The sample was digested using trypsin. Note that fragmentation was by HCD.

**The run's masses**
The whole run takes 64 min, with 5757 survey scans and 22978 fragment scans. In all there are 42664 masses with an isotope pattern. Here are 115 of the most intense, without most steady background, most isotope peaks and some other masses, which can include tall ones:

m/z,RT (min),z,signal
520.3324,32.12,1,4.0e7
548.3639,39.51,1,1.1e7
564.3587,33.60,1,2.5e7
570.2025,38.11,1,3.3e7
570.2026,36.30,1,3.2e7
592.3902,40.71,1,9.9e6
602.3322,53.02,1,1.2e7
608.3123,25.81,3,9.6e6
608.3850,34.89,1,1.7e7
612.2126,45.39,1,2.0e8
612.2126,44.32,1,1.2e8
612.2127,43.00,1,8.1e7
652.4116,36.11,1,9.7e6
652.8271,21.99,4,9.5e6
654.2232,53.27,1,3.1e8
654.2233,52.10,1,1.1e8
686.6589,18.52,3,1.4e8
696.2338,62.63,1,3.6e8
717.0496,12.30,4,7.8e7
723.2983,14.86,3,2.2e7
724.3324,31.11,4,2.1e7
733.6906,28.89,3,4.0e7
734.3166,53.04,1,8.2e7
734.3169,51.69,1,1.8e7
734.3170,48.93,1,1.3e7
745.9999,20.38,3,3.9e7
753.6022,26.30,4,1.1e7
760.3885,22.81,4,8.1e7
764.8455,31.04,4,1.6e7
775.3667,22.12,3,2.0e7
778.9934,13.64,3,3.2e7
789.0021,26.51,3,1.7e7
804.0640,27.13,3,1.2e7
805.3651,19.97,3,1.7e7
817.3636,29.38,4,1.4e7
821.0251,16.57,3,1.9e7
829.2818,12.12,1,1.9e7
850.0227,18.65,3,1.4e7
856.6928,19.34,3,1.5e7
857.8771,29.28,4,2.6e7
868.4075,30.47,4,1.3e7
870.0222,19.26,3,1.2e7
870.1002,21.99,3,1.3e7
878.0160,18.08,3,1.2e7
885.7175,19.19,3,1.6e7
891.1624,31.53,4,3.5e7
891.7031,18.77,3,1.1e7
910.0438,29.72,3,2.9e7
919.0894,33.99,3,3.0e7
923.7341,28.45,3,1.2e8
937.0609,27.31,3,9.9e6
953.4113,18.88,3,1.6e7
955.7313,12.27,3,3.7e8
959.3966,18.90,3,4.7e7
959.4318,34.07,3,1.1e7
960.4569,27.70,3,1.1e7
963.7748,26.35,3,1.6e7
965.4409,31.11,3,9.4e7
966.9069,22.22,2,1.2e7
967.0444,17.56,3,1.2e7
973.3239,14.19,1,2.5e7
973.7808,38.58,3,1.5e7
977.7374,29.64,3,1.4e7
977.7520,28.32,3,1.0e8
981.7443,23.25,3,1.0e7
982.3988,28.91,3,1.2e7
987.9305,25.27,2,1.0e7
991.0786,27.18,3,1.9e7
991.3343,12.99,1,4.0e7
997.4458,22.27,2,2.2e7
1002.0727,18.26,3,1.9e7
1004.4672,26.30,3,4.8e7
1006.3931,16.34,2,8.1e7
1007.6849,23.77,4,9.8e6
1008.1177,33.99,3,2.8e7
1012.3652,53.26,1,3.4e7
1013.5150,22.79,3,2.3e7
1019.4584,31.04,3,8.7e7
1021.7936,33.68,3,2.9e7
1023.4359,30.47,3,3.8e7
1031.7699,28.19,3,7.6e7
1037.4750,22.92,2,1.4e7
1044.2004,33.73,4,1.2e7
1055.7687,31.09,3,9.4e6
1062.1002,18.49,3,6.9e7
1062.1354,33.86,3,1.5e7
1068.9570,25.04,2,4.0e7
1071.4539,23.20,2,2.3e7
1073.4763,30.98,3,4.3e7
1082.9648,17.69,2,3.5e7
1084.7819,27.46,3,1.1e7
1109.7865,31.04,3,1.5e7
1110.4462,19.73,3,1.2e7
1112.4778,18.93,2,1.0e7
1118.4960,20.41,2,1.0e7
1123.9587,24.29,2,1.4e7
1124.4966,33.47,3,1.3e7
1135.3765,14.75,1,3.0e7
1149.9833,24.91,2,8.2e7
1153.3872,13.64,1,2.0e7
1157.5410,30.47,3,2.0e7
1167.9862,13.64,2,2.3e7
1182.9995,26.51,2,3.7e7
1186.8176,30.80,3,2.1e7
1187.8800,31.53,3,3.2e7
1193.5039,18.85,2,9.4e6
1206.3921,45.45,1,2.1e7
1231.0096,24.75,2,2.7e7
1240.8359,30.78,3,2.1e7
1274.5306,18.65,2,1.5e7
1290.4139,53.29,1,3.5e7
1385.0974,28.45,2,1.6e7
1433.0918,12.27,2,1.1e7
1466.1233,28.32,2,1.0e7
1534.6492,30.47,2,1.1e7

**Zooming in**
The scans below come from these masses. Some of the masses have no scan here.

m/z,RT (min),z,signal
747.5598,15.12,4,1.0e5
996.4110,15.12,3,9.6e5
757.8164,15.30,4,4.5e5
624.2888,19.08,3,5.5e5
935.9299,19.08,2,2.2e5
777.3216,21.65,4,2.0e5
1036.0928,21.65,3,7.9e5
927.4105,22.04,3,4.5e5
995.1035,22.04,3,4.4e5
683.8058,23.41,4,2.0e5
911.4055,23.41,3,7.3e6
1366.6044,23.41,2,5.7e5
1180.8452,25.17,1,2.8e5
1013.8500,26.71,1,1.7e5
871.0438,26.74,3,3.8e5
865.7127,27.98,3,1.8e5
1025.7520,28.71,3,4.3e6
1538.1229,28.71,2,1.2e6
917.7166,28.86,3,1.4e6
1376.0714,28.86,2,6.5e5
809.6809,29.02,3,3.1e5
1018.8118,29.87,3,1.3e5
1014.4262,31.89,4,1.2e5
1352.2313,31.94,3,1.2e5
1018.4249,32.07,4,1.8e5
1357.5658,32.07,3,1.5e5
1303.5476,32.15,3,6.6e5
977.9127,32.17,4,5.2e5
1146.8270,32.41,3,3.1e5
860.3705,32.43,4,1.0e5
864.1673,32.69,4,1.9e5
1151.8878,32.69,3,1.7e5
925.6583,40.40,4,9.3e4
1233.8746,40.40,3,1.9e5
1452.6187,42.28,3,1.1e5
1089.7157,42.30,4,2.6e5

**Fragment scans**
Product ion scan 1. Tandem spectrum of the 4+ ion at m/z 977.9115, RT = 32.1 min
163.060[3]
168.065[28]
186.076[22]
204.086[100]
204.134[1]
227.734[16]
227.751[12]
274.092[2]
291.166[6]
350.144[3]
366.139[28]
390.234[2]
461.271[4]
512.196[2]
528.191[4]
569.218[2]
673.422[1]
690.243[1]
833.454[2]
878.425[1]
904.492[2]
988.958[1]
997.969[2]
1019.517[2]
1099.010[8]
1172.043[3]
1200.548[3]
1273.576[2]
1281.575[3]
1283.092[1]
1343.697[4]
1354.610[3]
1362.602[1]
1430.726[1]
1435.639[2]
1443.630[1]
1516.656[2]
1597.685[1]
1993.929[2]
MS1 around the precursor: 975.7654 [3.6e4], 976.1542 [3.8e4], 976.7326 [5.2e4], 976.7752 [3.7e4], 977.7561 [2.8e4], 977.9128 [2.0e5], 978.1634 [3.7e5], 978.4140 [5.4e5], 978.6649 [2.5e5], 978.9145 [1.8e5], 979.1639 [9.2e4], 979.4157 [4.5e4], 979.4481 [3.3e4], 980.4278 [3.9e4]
Assignments: 204.134 y2, 291.166 y3, 390.234 y4, 461.271 y5, 673.422 y7, 833.454 y8, 904.492 y9, 1019.517 y10, 1343.697 y13, 1430.726 y14, 168.065 HexNAc-2H2O oxonium, 186.076 HexNAc-H2O oxonium, 204.086 HexNAc oxonium, 366.139 HexHexNAc oxonium, 512.196 HexHexNAcFuc oxonium, 528.191 Hex2HexNAc oxonium, 1099.010 Y1^2, 1172.043 Y1+Fuc^2, 1200.548 Y2^2, 1273.576 Y2+Fuc^2, 1281.575 Y3^2, 1362.602 Y4^2, 1443.630 Y5^2, 1993.929 Y0
Best match: TNSTC[Carbamidomethyl]SPNLDAC[Carbamidomethyl]LVAVSGK plus an N-glycan near 1915 Da; its composition is open - probable, 90%

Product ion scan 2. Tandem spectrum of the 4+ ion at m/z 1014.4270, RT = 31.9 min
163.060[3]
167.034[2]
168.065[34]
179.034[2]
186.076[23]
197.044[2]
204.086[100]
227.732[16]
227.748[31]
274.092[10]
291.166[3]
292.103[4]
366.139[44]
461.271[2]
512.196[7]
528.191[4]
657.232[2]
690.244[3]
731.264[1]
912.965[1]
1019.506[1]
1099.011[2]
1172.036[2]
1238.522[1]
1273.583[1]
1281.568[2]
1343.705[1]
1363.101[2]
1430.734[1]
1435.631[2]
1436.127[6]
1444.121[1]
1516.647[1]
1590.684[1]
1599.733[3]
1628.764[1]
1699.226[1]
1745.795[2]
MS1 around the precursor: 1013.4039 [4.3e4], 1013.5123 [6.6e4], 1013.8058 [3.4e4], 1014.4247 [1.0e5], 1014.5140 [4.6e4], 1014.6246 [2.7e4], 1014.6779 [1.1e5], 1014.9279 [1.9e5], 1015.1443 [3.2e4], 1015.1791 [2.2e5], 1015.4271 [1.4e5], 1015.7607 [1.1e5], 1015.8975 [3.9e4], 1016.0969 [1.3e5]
Assignments: 291.166 y3, 461.271 y5, 1019.506 y10, 1343.705 y13, 1430.734 y14, 731.264 b7-NH3, 1516.647 b14-NH3, 168.065 HexNAc-2H2O oxonium, 186.076 HexNAc-H2O oxonium, 204.086 HexNAc oxonium, 274.092 NeuAc-H2O oxonium, 292.103 NeuAc oxonium, 366.139 HexHexNAc oxonium, 512.196 HexHexNAcFuc oxonium, 528.191 Hex2HexNAc oxonium, 657.232 HexHexNAcNeuAc oxonium, 1099.011 Y1^2, 1172.036 Y1+Fuc^2, 1273.583 Y2+Fuc^2, 1281.568 Y3^2
Best match: TN[Glycan:HexNAc4Hex5Fuc1NeuAc1]STC[Carbamidomethyl]SPNLDAC[Carbamidomethyl]LVAVSGK as its M+1 isotope - probable, 90%

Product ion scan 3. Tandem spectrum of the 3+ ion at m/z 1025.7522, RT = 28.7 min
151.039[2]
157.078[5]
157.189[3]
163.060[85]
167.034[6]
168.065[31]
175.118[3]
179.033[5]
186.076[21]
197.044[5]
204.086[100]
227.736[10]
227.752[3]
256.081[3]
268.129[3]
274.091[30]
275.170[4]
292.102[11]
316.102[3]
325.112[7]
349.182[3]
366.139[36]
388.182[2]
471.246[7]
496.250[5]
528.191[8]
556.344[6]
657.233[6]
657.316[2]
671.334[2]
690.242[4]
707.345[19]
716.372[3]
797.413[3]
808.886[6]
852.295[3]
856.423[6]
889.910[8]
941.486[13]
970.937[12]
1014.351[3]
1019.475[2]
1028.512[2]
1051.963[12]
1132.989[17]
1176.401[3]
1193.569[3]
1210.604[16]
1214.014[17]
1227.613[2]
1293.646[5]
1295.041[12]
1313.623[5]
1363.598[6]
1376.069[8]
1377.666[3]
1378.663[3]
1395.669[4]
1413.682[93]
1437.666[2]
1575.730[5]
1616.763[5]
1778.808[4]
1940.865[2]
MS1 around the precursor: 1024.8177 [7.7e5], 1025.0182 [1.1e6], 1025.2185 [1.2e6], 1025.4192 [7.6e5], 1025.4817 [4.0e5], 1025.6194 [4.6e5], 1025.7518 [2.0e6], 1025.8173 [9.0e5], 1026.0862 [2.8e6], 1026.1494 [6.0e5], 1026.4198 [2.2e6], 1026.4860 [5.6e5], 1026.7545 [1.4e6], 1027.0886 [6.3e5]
Assignments: 175.118 y1, 349.182 y3, 496.250 y4, 797.413 y7, 1019.475 b10-NH3, 168.065 HexNAc-2H2O oxonium, 186.076 HexNAc-H2O oxonium, 204.086 HexNAc oxonium, 366.139 HexHexNAc oxonium, 528.191 Hex2HexNAc oxonium, 707.345 Y1^2, 808.886 Y2^2, 889.910 Y3^2, 970.937 Y4^2, 1051.963 Y5^2, 1210.604 Y0, 1413.682 Y1, 1616.763 Y2, 1778.808 Y3, 1940.865 Y4
Best match: GELNSTLFSSR with an N-glycan of about 1865 Da, composition not settled - probable, 90%

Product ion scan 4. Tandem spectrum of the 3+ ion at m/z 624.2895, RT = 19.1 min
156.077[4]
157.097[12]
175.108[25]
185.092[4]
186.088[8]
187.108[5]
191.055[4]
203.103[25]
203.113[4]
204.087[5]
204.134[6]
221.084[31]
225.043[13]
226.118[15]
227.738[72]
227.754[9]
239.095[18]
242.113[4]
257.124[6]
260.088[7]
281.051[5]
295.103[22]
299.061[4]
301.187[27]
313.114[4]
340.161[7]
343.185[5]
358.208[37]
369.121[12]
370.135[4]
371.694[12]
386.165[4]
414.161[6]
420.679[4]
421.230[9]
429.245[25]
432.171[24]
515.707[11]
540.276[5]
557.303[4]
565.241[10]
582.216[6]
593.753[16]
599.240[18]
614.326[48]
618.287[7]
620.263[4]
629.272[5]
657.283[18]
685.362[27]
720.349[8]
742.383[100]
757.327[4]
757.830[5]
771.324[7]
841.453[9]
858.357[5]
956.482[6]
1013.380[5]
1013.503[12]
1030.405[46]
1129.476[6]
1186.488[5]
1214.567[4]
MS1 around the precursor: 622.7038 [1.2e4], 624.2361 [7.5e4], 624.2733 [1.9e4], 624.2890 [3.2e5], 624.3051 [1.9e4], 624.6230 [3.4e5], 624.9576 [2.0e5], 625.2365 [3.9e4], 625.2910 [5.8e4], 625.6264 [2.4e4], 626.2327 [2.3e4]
Assignments: 204.134 y2, 301.187 y3, 358.208 y4, 429.245 y5, 557.303 y6, 614.326 y7, 685.362 y8, 343.185 y8^2, 742.383 y9, 371.694 y9^2, 841.453 y10, 421.230 y10^2, 956.482 y11, 1013.503 y12, 1214.567 y14, 720.349 y16^2, 203.103 b2, 432.171 b5, 657.283 b7, 771.324 b8, 858.357 b9, 1030.405 b11, 1129.476 b12, 1186.488 b13, 187.108 y2-NH3, 540.276 y6-NH3, 185.092 b2-H2O, 242.113 b3-H2O, 414.161 b5-H2O, 1013.380 b11-NH3, 175.108 a2, 618.287 parent-H2O^3, 157.097 VG internal, 186.088 GQ internal, 226.118 PQ internal, 257.124 AGQ internal, 260.088 SGD internal, 340.161 PQN internal, 599.240 PQNSGD internal
Best match: TTGGDPQNSGDVGAGQAGPGK - secure, 99%

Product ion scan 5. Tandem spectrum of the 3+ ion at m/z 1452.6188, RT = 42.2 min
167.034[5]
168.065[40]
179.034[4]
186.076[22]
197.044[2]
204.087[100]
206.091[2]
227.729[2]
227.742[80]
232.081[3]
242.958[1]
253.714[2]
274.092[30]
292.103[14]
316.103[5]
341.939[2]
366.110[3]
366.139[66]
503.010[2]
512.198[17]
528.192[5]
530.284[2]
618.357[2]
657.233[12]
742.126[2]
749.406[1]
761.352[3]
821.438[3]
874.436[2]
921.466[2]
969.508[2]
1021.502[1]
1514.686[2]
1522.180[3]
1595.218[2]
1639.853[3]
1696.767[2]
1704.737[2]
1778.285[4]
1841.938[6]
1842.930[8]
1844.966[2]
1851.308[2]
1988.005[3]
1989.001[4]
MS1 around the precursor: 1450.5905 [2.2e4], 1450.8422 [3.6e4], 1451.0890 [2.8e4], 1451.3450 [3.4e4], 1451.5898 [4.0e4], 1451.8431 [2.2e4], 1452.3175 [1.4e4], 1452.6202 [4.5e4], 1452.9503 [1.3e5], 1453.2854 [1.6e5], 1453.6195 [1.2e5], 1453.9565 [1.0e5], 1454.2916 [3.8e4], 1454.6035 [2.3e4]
Assignments: 618.357 y5, 761.352 b7, 874.436 b8, 1021.502 b9, 168.065 HexNAc-2H2O oxonium, 186.076 HexNAc-H2O oxonium, 204.087 HexNAc oxonium, 274.092 NeuAc-H2O oxonium, 292.103 NeuAc oxonium, 366.139 HexHexNAc oxonium, 512.198 HexHexNAcFuc oxonium, 528.192 Hex2HexNAc oxonium, 657.233 HexHexNAcNeuAc oxonium, 921.466 Y1^2, 1841.938 Y1, 1988.005 Y1+Fuc, 1842.930 Y1 isotope, 1989.001 Y1+Fuc isotope
Best match: MTQESALIFPFLN[Glycan:HexNAc5Hex6Fuc1NeuAc2]K as its M+1 isotope - probable, 90%

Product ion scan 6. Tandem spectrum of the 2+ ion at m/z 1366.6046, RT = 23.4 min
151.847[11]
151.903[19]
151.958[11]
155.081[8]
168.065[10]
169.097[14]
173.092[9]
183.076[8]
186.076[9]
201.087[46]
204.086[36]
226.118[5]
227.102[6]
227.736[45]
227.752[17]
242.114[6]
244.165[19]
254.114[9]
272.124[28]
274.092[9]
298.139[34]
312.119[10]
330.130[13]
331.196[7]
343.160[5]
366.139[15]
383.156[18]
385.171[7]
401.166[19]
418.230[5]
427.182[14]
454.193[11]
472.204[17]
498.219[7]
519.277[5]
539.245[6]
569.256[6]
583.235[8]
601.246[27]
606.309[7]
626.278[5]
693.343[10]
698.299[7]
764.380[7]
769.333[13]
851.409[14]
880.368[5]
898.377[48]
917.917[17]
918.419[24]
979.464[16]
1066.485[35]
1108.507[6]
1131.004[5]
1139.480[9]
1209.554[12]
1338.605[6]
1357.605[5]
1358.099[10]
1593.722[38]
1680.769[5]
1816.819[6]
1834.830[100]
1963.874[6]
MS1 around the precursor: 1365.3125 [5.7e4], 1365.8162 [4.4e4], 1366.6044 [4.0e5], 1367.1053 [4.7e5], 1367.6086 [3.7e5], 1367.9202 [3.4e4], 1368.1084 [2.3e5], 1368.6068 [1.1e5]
Assignments: 244.165 y2, 331.196 y3, 418.230 y4, 519.277 y5, 606.309 y6, 693.343 y7, 764.380 y8, 851.409 y9, 979.464 y11, 1108.507 y12, 1209.554 y13, 1338.605 y14, 1593.722 y17, 1680.769 y18, 1834.830 y20, 917.917 y20^2, 1963.874 y21, 1066.485 y23^2, 1131.004 y24^2, 201.087 b2, 272.124 b3, 401.166 b4, 472.204 b5, 601.246 b6, 698.299 b7, 769.333 b8, 898.377 b9, 1139.480 b12, 1816.819 y20-H2O, 183.076 b2-H2O, 254.114 b3-H2O, 383.156 b4-H2O, 454.193 b5-H2O, 583.235 b6-H2O, 880.368 b9-H2O, 173.092 a2, 1357.605 parent-H2O^2, 1358.099 parent-NH3^2, 155.081 PG internal, 169.097 PA internal, 227.102 EP internal, 242.114 PGS internal, 298.139 AEP internal, 312.119 EAE-H2O internal, 330.130 EAE internal, 343.160 AAEA internal, 385.171 PSAE internal, 427.182 EAEP internal, 539.245 PAEPGS internal, 918.419 y20^2 isotope
Best match: EAAEAEPAEPGSPSAETEGASASSTSSPK - secure, 99%

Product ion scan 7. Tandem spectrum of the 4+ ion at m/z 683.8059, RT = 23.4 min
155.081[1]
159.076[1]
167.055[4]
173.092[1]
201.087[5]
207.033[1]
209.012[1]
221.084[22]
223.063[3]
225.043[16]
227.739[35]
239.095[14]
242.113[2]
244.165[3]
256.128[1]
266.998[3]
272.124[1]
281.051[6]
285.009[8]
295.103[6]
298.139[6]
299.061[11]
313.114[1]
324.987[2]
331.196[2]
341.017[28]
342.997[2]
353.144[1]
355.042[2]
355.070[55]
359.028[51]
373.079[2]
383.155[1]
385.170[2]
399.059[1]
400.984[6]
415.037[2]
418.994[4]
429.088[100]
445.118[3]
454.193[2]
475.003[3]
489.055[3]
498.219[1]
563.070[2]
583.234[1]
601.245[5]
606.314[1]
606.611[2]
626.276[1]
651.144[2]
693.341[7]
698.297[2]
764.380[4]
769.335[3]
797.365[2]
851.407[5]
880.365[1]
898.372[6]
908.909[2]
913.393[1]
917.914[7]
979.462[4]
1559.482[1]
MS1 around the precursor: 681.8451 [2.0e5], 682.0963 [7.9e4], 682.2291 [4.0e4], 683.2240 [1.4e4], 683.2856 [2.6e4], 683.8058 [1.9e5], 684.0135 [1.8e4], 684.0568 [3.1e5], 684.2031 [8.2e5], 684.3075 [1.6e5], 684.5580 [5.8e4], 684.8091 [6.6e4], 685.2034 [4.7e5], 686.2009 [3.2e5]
The same neutral mass as scan 6, at another charge and at about the same time. The peaks in common include scan 6's y2, y3, y6, y7, y8, y9, y11 and y20^2.
Assignments: 244.165 y2, 331.196 y3, 606.314 y6, 693.341 y7, 764.380 y8, 851.407 y9, 979.462 y11, 797.365 y17^2, 917.914 y20^2, 201.087 b2, 272.124 b3, 601.245 b6, 698.297 b7, 769.335 b8, 898.372 b9, 908.909 y20-H2O^2, 383.155 b4-H2O, 454.193 b5-H2O, 583.234 b6-H2O, 880.365 b9-H2O, 173.092 a2
Best match: EAAEAEPAEPGSPSAETEGASASSTSSPK - probable, 90%

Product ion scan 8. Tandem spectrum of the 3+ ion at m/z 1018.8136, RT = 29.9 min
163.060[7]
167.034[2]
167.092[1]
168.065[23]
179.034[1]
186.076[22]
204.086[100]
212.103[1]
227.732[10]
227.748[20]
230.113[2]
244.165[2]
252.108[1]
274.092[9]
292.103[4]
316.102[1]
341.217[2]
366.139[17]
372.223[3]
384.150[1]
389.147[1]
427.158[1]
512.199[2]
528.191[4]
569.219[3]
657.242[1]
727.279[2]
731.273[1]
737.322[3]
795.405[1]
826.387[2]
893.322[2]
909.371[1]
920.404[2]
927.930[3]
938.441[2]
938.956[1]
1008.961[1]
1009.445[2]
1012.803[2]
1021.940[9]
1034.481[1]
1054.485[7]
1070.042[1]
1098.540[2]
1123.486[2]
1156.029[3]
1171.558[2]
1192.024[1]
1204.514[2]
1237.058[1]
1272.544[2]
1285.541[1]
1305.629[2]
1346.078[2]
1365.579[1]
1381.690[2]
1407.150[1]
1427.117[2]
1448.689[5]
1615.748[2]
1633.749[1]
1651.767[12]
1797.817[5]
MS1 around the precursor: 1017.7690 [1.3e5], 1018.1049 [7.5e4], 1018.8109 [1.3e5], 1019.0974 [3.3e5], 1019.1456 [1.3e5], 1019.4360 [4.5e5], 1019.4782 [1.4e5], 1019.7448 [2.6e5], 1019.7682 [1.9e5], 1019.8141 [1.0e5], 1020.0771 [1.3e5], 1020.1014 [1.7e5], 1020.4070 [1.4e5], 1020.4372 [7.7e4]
Assignments: 244.165 y2, 341.217 y3, 795.405 y14^2, 1070.042 y20^2, 1098.540 y21^2, 1305.629 y25^2, 427.158 b4-H2O, 1192.024 b23-NH3^2, 1012.803 parent-H2O^3
Best match: QNSDPTSEGPGPSPNPPSWVRPDNEAPPK - uncertain, 60%

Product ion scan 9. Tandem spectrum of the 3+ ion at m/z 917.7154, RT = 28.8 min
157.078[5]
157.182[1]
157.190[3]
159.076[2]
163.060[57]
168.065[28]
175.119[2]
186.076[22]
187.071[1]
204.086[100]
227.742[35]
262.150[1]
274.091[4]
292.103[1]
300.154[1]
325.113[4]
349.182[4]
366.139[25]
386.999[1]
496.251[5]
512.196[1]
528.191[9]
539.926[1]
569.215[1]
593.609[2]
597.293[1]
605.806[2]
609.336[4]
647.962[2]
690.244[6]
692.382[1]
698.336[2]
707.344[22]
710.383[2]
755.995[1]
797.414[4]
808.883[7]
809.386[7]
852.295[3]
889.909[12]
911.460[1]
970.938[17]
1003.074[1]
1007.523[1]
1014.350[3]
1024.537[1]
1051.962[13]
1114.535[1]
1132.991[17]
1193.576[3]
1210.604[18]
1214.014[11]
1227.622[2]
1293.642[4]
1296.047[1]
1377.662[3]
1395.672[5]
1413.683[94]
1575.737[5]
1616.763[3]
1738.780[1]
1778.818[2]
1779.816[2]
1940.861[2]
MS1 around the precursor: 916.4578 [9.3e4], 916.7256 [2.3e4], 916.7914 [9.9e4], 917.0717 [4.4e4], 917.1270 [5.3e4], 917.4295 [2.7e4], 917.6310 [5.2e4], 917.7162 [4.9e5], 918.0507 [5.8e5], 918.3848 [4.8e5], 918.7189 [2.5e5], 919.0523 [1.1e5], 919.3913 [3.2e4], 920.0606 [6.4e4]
Assignments: 175.119 y1, 262.150 y2, 349.182 y3, 496.251 y4, 609.336 y5, 710.383 y6, 797.414 y7, 911.460 y8, 1024.537 y9, 187.071 b2, 300.154 b3, 1007.523 y9-NH3, 698.336 b7-NH3, 159.076 a2, 168.065 HexNAc-2H2O oxonium, 186.076 HexNAc-H2O oxonium, 204.086 HexNAc oxonium, 366.139 HexHexNAc oxonium, 528.191 Hex2HexNAc oxonium, 593.609 Y3^3, 605.806 Y0^2, 707.344 Y1^2, 808.883 Y2^2, 889.909 Y3^2, 970.938 Y4^2, 1051.962 Y5^2, 1210.604 Y0, 1413.683 Y1, 1616.763 Y2, 1778.818 Y3, 1940.861 Y4, 809.386 Y2^2 isotope, 1779.816 Y3 isotope
Best match: GELNSTLFSSR with an N-glycan of about 1541 Da, composition not settled - probable, 90%

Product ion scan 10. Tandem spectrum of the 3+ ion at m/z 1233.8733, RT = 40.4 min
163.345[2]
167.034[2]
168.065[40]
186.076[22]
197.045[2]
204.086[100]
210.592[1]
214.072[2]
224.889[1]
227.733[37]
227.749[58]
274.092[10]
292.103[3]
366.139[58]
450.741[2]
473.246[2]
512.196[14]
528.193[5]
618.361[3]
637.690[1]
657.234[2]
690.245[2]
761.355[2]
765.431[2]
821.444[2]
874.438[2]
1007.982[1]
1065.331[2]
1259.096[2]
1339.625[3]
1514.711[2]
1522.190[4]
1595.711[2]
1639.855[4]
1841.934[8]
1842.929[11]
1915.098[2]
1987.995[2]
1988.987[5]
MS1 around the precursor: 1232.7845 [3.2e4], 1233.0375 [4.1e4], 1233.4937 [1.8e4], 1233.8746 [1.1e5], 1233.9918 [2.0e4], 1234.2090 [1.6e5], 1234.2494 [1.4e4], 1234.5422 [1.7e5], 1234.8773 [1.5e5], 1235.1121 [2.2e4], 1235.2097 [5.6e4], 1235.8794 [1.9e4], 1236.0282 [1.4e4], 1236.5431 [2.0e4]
Assignments: 618.361 y5, 765.431 y6, 761.355 b7, 874.438 b8, 168.065 HexNAc-2H2O oxonium, 186.076 HexNAc-H2O oxonium, 204.086 HexNAc oxonium, 274.092 NeuAc-H2O oxonium, 292.103 NeuAc oxonium, 366.139 HexHexNAc oxonium, 512.196 HexHexNAcFuc oxonium, 528.193 Hex2HexNAc oxonium, 657.234 HexHexNAcNeuAc oxonium, 1841.934 Y1, 1987.995 Y1+Fuc, 1842.929 Y1 isotope, 1988.987 Y1+Fuc isotope
Best match: MTQESALIFPFLN[Glycan:HexNAc4Hex5Fuc1NeuAc1]K as its M+1 isotope - probable, 90%

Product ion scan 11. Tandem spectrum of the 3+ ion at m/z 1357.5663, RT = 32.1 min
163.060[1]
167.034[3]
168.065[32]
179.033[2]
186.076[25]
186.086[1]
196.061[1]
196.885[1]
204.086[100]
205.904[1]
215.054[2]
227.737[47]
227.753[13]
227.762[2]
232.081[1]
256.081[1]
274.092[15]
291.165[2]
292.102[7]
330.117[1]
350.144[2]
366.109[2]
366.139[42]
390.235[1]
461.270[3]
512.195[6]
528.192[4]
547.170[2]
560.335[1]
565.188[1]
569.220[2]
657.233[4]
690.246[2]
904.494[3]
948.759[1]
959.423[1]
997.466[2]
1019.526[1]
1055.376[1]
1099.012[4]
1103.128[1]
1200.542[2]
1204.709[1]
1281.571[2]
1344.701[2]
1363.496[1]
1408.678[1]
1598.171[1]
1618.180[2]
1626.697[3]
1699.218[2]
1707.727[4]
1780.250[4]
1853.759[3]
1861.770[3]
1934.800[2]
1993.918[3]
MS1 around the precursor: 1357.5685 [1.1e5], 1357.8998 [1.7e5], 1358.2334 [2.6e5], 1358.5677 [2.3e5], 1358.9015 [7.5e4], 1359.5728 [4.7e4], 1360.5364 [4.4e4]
Assignments: 291.165 y3, 390.235 y4, 461.270 y5, 560.335 y6, 904.494 y9, 1019.526 y10, 168.065 HexNAc-2H2O oxonium, 186.076 HexNAc-H2O oxonium, 204.086 HexNAc oxonium, 366.139 HexHexNAc oxonium, 512.195 HexHexNAcFuc oxonium, 528.192 Hex2HexNAc oxonium, 997.466 Y0^2, 1099.012 Y1^2, 1200.542 Y2^2, 1281.571 Y3^2, 1993.918 Y0
Best match: TNSTC[Carbamidomethyl]SPNLDAC[Carbamidomethyl]LVAVSGK carrying about 2077 Da of N-glycan of unsettled composition - probable, 90%

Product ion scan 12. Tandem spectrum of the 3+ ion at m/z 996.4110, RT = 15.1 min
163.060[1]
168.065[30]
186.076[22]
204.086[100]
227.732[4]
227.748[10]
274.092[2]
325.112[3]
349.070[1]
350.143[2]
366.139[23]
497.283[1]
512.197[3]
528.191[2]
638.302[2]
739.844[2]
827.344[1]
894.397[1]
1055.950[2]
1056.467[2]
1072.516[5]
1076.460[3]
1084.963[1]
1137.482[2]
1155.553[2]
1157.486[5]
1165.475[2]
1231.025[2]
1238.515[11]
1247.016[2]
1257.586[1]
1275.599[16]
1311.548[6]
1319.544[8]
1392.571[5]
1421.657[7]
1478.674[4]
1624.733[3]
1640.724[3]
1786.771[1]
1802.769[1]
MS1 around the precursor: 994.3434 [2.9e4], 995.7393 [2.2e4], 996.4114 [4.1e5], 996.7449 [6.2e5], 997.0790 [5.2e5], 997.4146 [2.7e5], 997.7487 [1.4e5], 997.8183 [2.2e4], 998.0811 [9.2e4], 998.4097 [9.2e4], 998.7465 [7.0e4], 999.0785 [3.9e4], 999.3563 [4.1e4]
Assignments: 497.283 y5, 827.344 b8, 168.065 HexNAc-2H2O oxonium, 186.076 HexNAc-H2O oxonium, 204.086 HexNAc oxonium, 366.139 HexHexNAc oxonium, 512.197 HexHexNAcFuc oxonium, 528.191 Hex2HexNAc oxonium, 638.302 Y1^2, 739.844 Y2^2, 1072.516 Y0, 1275.599 Y1, 1421.657 Y1+Fuc, 1478.674 Y2, 1624.733 Y2+Fuc, 1640.724 Y3, 1802.769 Y4
Best match: TLNC[Carbamidomethyl]SGGHVK, glycosylated (about 1915 Da of glycan, composition uncertain) - probable, 90%

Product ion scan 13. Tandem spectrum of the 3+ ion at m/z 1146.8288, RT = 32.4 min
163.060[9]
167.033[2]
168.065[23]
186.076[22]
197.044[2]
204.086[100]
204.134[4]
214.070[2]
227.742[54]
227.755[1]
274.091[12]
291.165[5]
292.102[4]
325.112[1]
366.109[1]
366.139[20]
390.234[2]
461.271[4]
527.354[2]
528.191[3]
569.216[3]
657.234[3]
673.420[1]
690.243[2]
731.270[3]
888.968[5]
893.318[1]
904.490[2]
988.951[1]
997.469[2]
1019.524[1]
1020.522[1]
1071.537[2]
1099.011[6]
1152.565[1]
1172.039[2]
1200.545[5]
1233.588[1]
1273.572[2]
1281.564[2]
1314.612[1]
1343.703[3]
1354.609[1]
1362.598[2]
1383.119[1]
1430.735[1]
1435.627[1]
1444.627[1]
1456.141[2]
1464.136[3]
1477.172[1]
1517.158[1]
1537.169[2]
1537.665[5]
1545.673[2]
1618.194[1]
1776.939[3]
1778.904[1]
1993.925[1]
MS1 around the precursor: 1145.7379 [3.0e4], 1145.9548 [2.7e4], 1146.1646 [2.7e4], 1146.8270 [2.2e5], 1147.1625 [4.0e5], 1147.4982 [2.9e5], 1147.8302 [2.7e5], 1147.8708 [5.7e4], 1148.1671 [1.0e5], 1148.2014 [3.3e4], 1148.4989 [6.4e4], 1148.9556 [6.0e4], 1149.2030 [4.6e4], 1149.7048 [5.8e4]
Assignments: 204.134 y2, 291.165 y3, 390.234 y4, 461.271 y5, 673.420 y7, 904.490 y9, 1019.524 y10, 1343.703 y13, 1430.735 y14, 731.270 b7-NH3, 168.065 HexNAc-2H2O oxonium, 186.076 HexNAc-H2O oxonium, 204.086 HexNAc oxonium, 366.139 HexHexNAc oxonium, 528.191 Hex2HexNAc oxonium, 997.469 Y0^2, 1099.011 Y1^2, 1172.039 Y1+Fuc^2, 1200.545 Y2^2, 1273.572 Y2+Fuc^2, 1281.564 Y3^2, 1362.598 Y4^2, 1993.925 Y0, 1020.522 y10 isotope
Best match: TNSTC[Carbamidomethyl]SPNLDAC[Carbamidomethyl]LVAVSGK with an N-glycan of about 1445 Da, composition not settled - probable, 90%

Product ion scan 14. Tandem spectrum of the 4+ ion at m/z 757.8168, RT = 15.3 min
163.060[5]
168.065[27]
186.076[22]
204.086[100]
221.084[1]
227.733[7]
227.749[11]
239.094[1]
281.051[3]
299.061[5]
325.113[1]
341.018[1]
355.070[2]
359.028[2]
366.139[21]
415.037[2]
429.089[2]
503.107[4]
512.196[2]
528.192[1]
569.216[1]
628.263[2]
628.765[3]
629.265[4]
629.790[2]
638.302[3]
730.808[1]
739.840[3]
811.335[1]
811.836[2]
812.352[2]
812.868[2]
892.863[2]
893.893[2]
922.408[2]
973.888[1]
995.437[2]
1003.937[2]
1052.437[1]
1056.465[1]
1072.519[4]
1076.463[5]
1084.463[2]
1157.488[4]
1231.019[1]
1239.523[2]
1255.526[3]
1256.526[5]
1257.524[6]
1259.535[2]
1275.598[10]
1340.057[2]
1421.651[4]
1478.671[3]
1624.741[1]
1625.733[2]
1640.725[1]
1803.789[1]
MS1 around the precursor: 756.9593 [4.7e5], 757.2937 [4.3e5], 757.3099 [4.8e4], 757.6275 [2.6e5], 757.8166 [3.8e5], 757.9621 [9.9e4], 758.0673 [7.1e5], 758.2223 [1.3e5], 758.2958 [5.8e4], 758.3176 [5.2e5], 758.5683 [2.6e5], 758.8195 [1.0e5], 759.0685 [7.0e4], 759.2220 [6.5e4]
Assignments: no assignments
Best match: no reliable match

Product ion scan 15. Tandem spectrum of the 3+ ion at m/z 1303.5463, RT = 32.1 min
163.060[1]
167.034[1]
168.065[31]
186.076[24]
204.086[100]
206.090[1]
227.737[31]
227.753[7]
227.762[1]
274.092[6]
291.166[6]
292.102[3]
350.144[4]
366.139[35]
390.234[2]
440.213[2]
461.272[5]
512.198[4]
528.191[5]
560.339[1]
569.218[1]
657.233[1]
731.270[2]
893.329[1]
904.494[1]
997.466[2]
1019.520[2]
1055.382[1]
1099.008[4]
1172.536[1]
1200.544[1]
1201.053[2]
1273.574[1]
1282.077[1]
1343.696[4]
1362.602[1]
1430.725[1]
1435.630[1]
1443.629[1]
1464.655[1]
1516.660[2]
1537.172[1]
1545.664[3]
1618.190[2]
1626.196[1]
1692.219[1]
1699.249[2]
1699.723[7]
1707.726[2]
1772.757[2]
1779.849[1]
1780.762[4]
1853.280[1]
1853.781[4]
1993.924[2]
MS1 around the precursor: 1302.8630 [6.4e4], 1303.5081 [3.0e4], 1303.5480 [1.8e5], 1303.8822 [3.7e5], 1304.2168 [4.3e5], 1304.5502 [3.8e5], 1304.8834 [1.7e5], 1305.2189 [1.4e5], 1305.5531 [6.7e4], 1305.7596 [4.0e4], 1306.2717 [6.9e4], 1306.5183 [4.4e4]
Assignments: 291.166 y3, 390.234 y4, 461.272 y5, 560.339 y6, 904.494 y9, 1019.520 y10, 1343.696 y13, 1430.725 y14, 731.270 b7-NH3, 168.065 HexNAc-2H2O oxonium, 186.076 HexNAc-H2O oxonium, 204.086 HexNAc oxonium, 366.139 HexHexNAc oxonium, 512.198 HexHexNAcFuc oxonium, 528.191 Hex2HexNAc oxonium, 997.466 Y0^2, 1099.008 Y1^2, 1200.544 Y2^2, 1273.574 Y2+Fuc^2, 1362.602 Y4^2, 1443.629 Y5^2, 1993.924 Y0, 440.213 PNLD internal, 1201.053 Y2^2 isotope
Best match: TNSTC[Carbamidomethyl]SPNLDAC[Carbamidomethyl]LVAVSGK, glycosylated (about 1915 Da of glycan, composition uncertain) - probable, 90%

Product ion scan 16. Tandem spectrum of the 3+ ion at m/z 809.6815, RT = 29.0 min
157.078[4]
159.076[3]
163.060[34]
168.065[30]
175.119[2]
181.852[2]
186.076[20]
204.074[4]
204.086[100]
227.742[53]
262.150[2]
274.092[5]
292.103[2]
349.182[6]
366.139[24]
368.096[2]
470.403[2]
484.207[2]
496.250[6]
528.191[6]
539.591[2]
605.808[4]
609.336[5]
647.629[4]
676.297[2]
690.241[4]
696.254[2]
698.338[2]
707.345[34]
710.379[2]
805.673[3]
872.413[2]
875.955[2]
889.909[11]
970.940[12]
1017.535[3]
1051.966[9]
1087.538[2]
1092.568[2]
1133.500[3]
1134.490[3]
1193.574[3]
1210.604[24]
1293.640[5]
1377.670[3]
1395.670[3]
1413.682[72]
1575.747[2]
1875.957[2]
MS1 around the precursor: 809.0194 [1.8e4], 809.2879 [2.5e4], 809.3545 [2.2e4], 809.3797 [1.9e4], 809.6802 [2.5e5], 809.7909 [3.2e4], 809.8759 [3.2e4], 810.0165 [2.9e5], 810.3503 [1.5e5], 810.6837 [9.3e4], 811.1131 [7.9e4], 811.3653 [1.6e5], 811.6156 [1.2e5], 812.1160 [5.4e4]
Assignments: 175.119 y1, 262.150 y2, 349.182 y3, 496.250 y4, 609.336 y5, 710.379 y6, 484.207 b5-NH3, 698.338 b7-NH3, 159.076 a2, 168.065 HexNAc-2H2O oxonium, 186.076 HexNAc-H2O oxonium, 204.086 HexNAc oxonium, 366.139 HexHexNAc oxonium, 528.191 Hex2HexNAc oxonium, 539.591 Y2^3, 605.808 Y0^2, 647.629 Y4^3, 707.345 Y1^2, 889.909 Y3^2, 970.940 Y4^2, 1051.966 Y5^2, 1210.604 Y0, 1413.682 Y1
Best match: GELNSTLFSSR plus an N-glycan near 1216 Da; its composition is open - probable, 90%

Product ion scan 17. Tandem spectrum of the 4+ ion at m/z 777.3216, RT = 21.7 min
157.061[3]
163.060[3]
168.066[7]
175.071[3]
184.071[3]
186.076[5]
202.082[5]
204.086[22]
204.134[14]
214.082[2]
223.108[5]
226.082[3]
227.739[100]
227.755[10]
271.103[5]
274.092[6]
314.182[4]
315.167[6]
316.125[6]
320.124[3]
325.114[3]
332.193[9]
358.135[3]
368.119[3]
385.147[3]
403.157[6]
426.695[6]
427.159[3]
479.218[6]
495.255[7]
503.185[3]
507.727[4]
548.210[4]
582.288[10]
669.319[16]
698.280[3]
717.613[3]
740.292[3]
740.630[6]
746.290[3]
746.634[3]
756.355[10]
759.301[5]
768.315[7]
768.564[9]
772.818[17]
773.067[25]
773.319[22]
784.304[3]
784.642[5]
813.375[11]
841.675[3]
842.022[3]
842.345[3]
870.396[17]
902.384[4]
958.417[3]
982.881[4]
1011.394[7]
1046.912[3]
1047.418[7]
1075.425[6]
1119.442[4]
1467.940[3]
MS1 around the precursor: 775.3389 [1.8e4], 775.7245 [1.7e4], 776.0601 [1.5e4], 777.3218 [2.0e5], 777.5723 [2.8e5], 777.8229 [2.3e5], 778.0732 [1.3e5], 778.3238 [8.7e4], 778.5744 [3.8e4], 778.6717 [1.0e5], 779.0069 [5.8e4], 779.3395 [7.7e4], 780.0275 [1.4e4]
Assignments: 204.134 y2, 332.193 y3, 495.255 y4, 582.288 y5, 669.319 y6, 756.355 y7, 813.375 y8, 870.396 y9, 479.218 y10^2, 507.727 y11^2, 958.417 y21^2, 202.082 b3, 316.125 b4, 403.157 b5, 982.881 b21^2, 1011.394 b22^2, 1046.912 b23^2, 1075.425 b24^2, 314.182 y3-H2O, 315.167 y3-NH3, 426.695 y9-H2O^2, 842.345 y19-NH3^2, 184.071 b3-H2O, 385.147 b5-H2O, 548.210 b6-H2O, 772.818 parent-H2O^4, 773.067 parent-NH3^4, 157.061 SS-H2O internal, 175.071 SS internal, 773.319 parent-NH3^4 isotope, 1047.418 b23^2 isotope
Best match: SGGNSYGSSGSSYNTGSHGGYGAGSGGSSSYQGK - probable, 90%

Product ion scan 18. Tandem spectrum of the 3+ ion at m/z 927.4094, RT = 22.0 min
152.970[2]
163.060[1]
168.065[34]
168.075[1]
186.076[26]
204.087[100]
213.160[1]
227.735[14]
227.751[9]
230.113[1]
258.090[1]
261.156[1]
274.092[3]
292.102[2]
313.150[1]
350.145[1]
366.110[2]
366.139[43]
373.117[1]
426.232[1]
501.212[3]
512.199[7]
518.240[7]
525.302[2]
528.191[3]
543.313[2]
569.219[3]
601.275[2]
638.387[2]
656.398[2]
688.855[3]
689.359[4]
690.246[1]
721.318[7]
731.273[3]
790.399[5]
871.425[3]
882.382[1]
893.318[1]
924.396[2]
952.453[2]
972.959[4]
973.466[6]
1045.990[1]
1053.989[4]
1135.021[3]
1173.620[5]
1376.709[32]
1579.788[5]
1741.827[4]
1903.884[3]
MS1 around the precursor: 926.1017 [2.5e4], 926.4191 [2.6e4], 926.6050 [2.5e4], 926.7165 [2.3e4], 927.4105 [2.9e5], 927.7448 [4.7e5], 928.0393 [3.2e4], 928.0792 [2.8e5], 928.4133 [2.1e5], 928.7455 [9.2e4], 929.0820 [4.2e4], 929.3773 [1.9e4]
Assignments: 261.156 y2, 518.240 y4, 213.160 b2, 543.313 b5, 656.398 b6, 501.212 y4-NH3, 525.302 b5-H2O, 638.387 b6-H2O, 168.065 HexNAc-2H2O oxonium, 186.076 HexNAc-H2O oxonium, 204.087 HexNAc oxonium, 366.139 HexHexNAc oxonium, 512.199 HexHexNAcFuc oxonium, 528.191 Hex2HexNAc oxonium, 688.855 Y1^2, 790.399 Y2^2, 871.425 Y3^2, 952.453 Y4^2, 1173.620 Y0, 1376.709 Y1, 1579.788 Y2, 1741.827 Y3, 1903.884 Y4, 230.113 TQ internal, 258.090 PC[Carbamidomethyl] internal, 689.359 Y1^2 isotope
Best match: LVTQTIPC[Carbamidomethyl]NK carrying about 1607 Da of N-glycan of unsettled composition - probable, 90%

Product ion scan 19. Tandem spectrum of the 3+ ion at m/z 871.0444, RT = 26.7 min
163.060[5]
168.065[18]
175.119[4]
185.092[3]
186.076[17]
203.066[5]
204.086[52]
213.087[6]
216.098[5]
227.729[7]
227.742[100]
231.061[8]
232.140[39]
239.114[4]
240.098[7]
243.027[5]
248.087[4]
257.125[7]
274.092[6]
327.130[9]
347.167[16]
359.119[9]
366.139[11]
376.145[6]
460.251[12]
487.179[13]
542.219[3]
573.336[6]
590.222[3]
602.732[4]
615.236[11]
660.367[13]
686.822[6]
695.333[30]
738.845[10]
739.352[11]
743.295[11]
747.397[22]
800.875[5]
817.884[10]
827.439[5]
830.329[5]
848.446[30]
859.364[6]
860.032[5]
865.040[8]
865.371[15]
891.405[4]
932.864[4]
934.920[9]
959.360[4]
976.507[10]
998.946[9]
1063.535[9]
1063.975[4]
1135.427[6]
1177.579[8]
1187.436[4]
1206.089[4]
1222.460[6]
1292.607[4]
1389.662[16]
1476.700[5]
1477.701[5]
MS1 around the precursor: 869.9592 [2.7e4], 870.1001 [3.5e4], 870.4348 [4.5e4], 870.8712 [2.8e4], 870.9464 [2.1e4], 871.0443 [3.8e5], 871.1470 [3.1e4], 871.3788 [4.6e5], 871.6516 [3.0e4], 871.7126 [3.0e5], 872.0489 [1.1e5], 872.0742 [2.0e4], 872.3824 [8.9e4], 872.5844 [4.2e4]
Assignments: 175.119 y1, 232.140 y2, 347.167 y3, 460.251 y4, 573.336 y5, 660.367 y6, 747.397 y7, 848.446 y8, 976.507 y9, 1063.535 y10, 1177.579 y11, 1292.607 y12, 1389.662 y13, 695.333 y13^2, 1476.700 y14, 738.845 y14^2, 817.884 y16^2, 891.405 y17^2, 934.920 y18^2, 998.946 y20^2, 231.061 b2, 359.119 b3, 487.179 b4, 615.236 b5, 743.295 b7, 830.329 b8, 1135.427 b11, 1222.460 b12, 686.822 y13-NH3^2, 959.360 b9-H2O, 203.066 a2, 865.040 parent-H2O^3, 865.371 parent-NH3^3, 185.092 SP internal, 213.087 PD internal, 216.098 SQ internal, 257.125 QQ internal, 327.130 PDN internal, 542.219 PDNSQ internal, 739.352 y14^2 isotope, 1477.701 y14 isotope
Best match: DDQQQGASM[Oxidation]GTSPDNSQTSSLIDGR - secure, 99%

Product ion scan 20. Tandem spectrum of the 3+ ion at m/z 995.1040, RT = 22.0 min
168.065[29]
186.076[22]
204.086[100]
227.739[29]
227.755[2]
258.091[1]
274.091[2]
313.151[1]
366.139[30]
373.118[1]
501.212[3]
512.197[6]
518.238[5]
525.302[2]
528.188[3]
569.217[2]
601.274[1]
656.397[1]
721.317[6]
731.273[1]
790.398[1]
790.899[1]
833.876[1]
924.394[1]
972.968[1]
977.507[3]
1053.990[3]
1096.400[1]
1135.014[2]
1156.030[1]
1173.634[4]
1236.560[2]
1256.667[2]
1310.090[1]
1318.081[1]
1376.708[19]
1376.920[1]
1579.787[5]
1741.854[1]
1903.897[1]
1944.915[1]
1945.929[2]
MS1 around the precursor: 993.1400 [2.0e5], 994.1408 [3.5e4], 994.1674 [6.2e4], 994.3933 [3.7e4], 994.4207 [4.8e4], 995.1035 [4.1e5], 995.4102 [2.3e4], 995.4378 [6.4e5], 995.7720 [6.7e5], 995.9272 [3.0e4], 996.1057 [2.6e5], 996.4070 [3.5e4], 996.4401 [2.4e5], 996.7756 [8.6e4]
Assignments: no assignments
Best match: no peptide assigned

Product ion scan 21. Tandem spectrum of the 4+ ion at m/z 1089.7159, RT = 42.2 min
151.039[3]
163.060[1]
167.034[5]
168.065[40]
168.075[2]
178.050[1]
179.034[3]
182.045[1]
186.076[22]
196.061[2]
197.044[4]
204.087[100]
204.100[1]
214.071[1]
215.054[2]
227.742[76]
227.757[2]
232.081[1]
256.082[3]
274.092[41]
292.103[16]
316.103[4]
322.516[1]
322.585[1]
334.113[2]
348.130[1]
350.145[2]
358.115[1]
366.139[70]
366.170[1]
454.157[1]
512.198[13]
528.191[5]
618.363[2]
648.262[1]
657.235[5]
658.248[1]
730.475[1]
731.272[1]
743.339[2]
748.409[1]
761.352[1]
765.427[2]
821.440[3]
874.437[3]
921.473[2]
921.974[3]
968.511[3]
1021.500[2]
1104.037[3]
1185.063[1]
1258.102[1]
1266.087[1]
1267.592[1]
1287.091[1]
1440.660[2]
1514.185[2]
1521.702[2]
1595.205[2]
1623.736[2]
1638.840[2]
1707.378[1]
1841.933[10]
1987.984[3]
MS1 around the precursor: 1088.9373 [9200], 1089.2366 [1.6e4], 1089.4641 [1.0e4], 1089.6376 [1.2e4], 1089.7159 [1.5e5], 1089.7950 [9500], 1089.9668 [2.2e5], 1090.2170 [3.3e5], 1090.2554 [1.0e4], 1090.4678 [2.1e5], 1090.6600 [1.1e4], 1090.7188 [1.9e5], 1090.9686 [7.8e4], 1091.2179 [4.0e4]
Assignments: 618.363 y5, 765.427 y6, 648.262 b6, 761.352 b7, 874.437 b8, 1021.500 b9, 748.409 y6-NH3, 743.339 b7-H2O, 168.065 HexNAc-2H2O oxonium, 186.076 HexNAc-H2O oxonium, 204.087 HexNAc oxonium, 274.092 NeuAc-H2O oxonium, 292.103 NeuAc oxonium, 366.139 HexHexNAc oxonium, 512.198 HexHexNAcFuc oxonium, 528.191 Hex2HexNAc oxonium, 657.235 HexHexNAcNeuAc oxonium, 921.473 Y1^2, 1104.037 Y3^2, 1185.063 Y4^2, 1266.087 Y5^2, 1638.840 Y0, 1841.933 Y1, 1987.984 Y1+Fuc, 921.974 Y1^2 isotope
Best match: MTQESALIFPFLN[Glycan:HexNAc5Hex6Fuc1NeuAc2]K as its M+1 isotope - probable, 90%

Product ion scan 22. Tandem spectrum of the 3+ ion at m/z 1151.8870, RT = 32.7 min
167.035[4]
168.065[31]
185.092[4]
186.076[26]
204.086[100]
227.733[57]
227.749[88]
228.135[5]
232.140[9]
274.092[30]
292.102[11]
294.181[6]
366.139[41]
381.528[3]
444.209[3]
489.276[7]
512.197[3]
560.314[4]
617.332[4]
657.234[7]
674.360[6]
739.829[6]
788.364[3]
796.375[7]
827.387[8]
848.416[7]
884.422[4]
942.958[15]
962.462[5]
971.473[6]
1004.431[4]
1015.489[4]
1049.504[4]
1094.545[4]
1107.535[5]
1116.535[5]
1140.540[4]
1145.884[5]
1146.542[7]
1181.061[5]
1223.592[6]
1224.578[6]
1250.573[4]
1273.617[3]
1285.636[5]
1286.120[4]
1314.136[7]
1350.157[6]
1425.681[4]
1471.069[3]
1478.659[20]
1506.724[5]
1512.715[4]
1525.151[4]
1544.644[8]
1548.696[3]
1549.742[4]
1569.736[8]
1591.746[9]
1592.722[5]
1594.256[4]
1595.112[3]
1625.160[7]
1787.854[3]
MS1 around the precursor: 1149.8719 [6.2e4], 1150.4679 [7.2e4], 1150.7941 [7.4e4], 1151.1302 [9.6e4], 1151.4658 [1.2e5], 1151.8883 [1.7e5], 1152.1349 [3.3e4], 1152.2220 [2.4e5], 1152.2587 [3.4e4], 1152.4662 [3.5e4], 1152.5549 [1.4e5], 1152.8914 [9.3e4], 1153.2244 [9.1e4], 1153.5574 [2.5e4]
Assignments: 232.140 y2, 489.276 y5, 560.314 y6, 617.332 y7, 674.360 y8, 848.416 y10, 962.462 y11, 1049.504 y12, 1250.573 y14, 1478.659 y17, 739.829 y17^2, 1591.746 y18, 796.375 y18^2, 1787.854 y20, 942.958 y21^2, 971.473 y22^2, 1285.636 y28^2, 1314.136 y29^2, 228.135 b3, 444.209 b5, 827.387 b9, 884.422 b10, 1094.545 b12, 1223.592 b13, 1425.681 b15, 1512.715 b16, 1569.736 b17, 1107.535 y25-NH3^2, 1145.884 parent-H2O^3, 294.181 PPV internal
Best match: GAVESPSQAGPLETTSGPPVLGGNSNSNSSGGAGTVGR - secure, 99%

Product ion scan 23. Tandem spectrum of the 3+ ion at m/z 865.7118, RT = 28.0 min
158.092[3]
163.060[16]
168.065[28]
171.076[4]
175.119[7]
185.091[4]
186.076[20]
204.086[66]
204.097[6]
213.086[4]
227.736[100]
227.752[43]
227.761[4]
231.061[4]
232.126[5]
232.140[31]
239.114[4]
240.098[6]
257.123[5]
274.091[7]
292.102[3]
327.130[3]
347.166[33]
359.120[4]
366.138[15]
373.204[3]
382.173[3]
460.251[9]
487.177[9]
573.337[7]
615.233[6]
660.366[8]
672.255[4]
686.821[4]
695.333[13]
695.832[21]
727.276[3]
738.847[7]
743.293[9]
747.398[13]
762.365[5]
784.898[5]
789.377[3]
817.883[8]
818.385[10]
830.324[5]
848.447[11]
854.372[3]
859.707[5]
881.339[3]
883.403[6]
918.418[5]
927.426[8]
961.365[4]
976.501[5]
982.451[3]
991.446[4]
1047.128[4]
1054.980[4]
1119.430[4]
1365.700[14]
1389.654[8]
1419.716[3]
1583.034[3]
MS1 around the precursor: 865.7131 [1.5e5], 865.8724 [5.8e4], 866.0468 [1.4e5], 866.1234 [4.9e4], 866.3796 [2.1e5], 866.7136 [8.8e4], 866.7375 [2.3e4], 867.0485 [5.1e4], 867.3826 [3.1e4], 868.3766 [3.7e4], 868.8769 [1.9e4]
Against scan 19, the neutral mass is about 16.00 Da lighter. The peaks in common include that scan's y6, y7, y8, y9, y13, y13^2, y14^2 and y16^2. Shifted by that mass, divided by the ion's charge: that scan's b11 to 1119.430, y17^2 to 883.403.
Assignments: 175.119 y1, 232.140 y2, 347.166 y3, 460.251 y4, 573.337 y5, 660.366 y6, 747.398 y7, 848.447 y8, 976.501 y9, 1389.654 y13, 695.333 y13^2, 738.847 y14^2, 789.377 y15^2, 817.883 y16^2, 883.403 y17^2, 1054.980 y21^2, 231.061 b2, 359.120 b3, 487.177 b4, 615.233 b5, 672.255 b6, 743.293 b7, 830.324 b8, 961.365 b9, 1119.430 b11, 158.092 y1-NH3, 686.821 y13-NH3^2, 918.418 y18-NH3^2, 859.707 parent-H2O^3, 257.123 QGA internal, 327.130 PDN internal, 695.832 y13^2 isotope, 818.385 y16^2 isotope
Best match: DDQQQGASMGTSPDNSQTSSLIDGR - secure, 99%

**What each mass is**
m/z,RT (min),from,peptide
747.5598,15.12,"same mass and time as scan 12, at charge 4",TLNC[Carbamidomethyl]SGGHVK carrying about 1915 Da of N-glycan of unsettled composition
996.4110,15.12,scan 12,"TLNC[Carbamidomethyl]SGGHVK with an N-glycan of about 1915 Da, composition not settled"
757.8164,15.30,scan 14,unknown
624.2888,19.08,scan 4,TTGGDPQNSGDVGAGQAGPGK
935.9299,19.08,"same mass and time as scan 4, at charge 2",TTGGDPQNSGDVGAGQAGPGK
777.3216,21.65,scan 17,SGGNSYGSSGSSYNTGSHGGYGAGSGGSSSYQGK
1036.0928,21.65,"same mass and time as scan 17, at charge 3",SGGNSYGSSGSSYNTGSHGGYGAGSGGSSSYQGK
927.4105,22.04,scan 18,"LVTQTIPC[Carbamidomethyl]NK with an N-glycan of about 1607 Da, composition not settled"
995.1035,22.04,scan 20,unknown
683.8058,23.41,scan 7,EAAEAEPAEPGSPSAETEGASASSTSSPK
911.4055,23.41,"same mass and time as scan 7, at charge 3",EAAEAEPAEPGSPSAETEGASASSTSSPK
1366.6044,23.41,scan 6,EAAEAEPAEPGSPSAETEGASASSTSSPK
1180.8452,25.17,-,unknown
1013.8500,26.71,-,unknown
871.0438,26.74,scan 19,DDQQQGASM[Oxidation]GTSPDNSQTSSLIDGR
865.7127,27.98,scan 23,DDQQQGASMGTSPDNSQTSSLIDGR
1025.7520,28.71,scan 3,GELNSTLFSSR plus an N-glycan near 1865 Da; its composition is open
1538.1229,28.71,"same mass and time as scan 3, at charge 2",GELNSTLFSSR carrying about 1865 Da of N-glycan of unsettled composition
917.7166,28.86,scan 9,GELNSTLFSSR plus an N-glycan near 1541 Da; its composition is open
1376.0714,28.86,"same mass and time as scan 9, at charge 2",GELNSTLFSSR carrying about 1541 Da of N-glycan of unsettled composition
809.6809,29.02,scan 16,"GELNSTLFSSR with an N-glycan of about 1216 Da, composition not settled"
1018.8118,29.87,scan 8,QNSDPTSEGPGPSPNPPSWVRPDNEAPPK (uncertain)
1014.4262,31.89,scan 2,TN[Glycan:HexNAc4Hex5Fuc1NeuAc1]STC[Carbamidomethyl]SPNLDAC[Carbamidomethyl]LVAVSGK as its M+1 isotope
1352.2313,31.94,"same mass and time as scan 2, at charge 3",TN[Glycan:HexNAc4Hex5Fuc1NeuAc1]STC[Carbamidomethyl]SPNLDAC[Carbamidomethyl]LVAVSGK as its M+1 isotope
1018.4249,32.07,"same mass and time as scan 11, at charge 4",TNSTC[Carbamidomethyl]SPNLDAC[Carbamidomethyl]LVAVSGK plus an N-glycan near 2077 Da; its composition is open
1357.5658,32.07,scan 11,TNSTC[Carbamidomethyl]SPNLDAC[Carbamidomethyl]LVAVSGK carrying about 2077 Da of N-glycan of unsettled composition
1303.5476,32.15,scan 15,TNSTC[Carbamidomethyl]SPNLDAC[Carbamidomethyl]LVAVSGK plus an N-glycan near 1915 Da; its composition is open
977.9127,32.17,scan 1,"TNSTC[Carbamidomethyl]SPNLDAC[Carbamidomethyl]LVAVSGK with an N-glycan of about 1915 Da, composition not settled"
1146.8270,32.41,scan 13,"TNSTC[Carbamidomethyl]SPNLDAC[Carbamidomethyl]LVAVSGK, glycosylated (about 1445 Da of glycan, composition uncertain)"
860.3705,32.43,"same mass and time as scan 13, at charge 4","TNSTC[Carbamidomethyl]SPNLDAC[Carbamidomethyl]LVAVSGK with an N-glycan of about 1445 Da, composition not settled"
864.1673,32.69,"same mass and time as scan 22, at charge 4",GAVESPSQAGPLETTSGPPVLGGNSNSNSSGGAGTVGR
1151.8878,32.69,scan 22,GAVESPSQAGPLETTSGPPVLGGNSNSNSSGGAGTVGR
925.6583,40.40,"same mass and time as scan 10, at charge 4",MTQESALIFPFLN[Glycan:HexNAc4Hex5Fuc1NeuAc1]K as its M+1 isotope
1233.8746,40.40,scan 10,MTQESALIFPFLN[Glycan:HexNAc4Hex5Fuc1NeuAc1]K as its M+1 isotope
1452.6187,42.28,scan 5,MTQESALIFPFLN[Glycan:HexNAc5Hex6Fuc1NeuAc2]K as its M+1 isotope
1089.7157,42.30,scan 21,MTQESALIFPFLN[Glycan:HexNAc5Hex6Fuc1NeuAc2]K as its M+1 isotope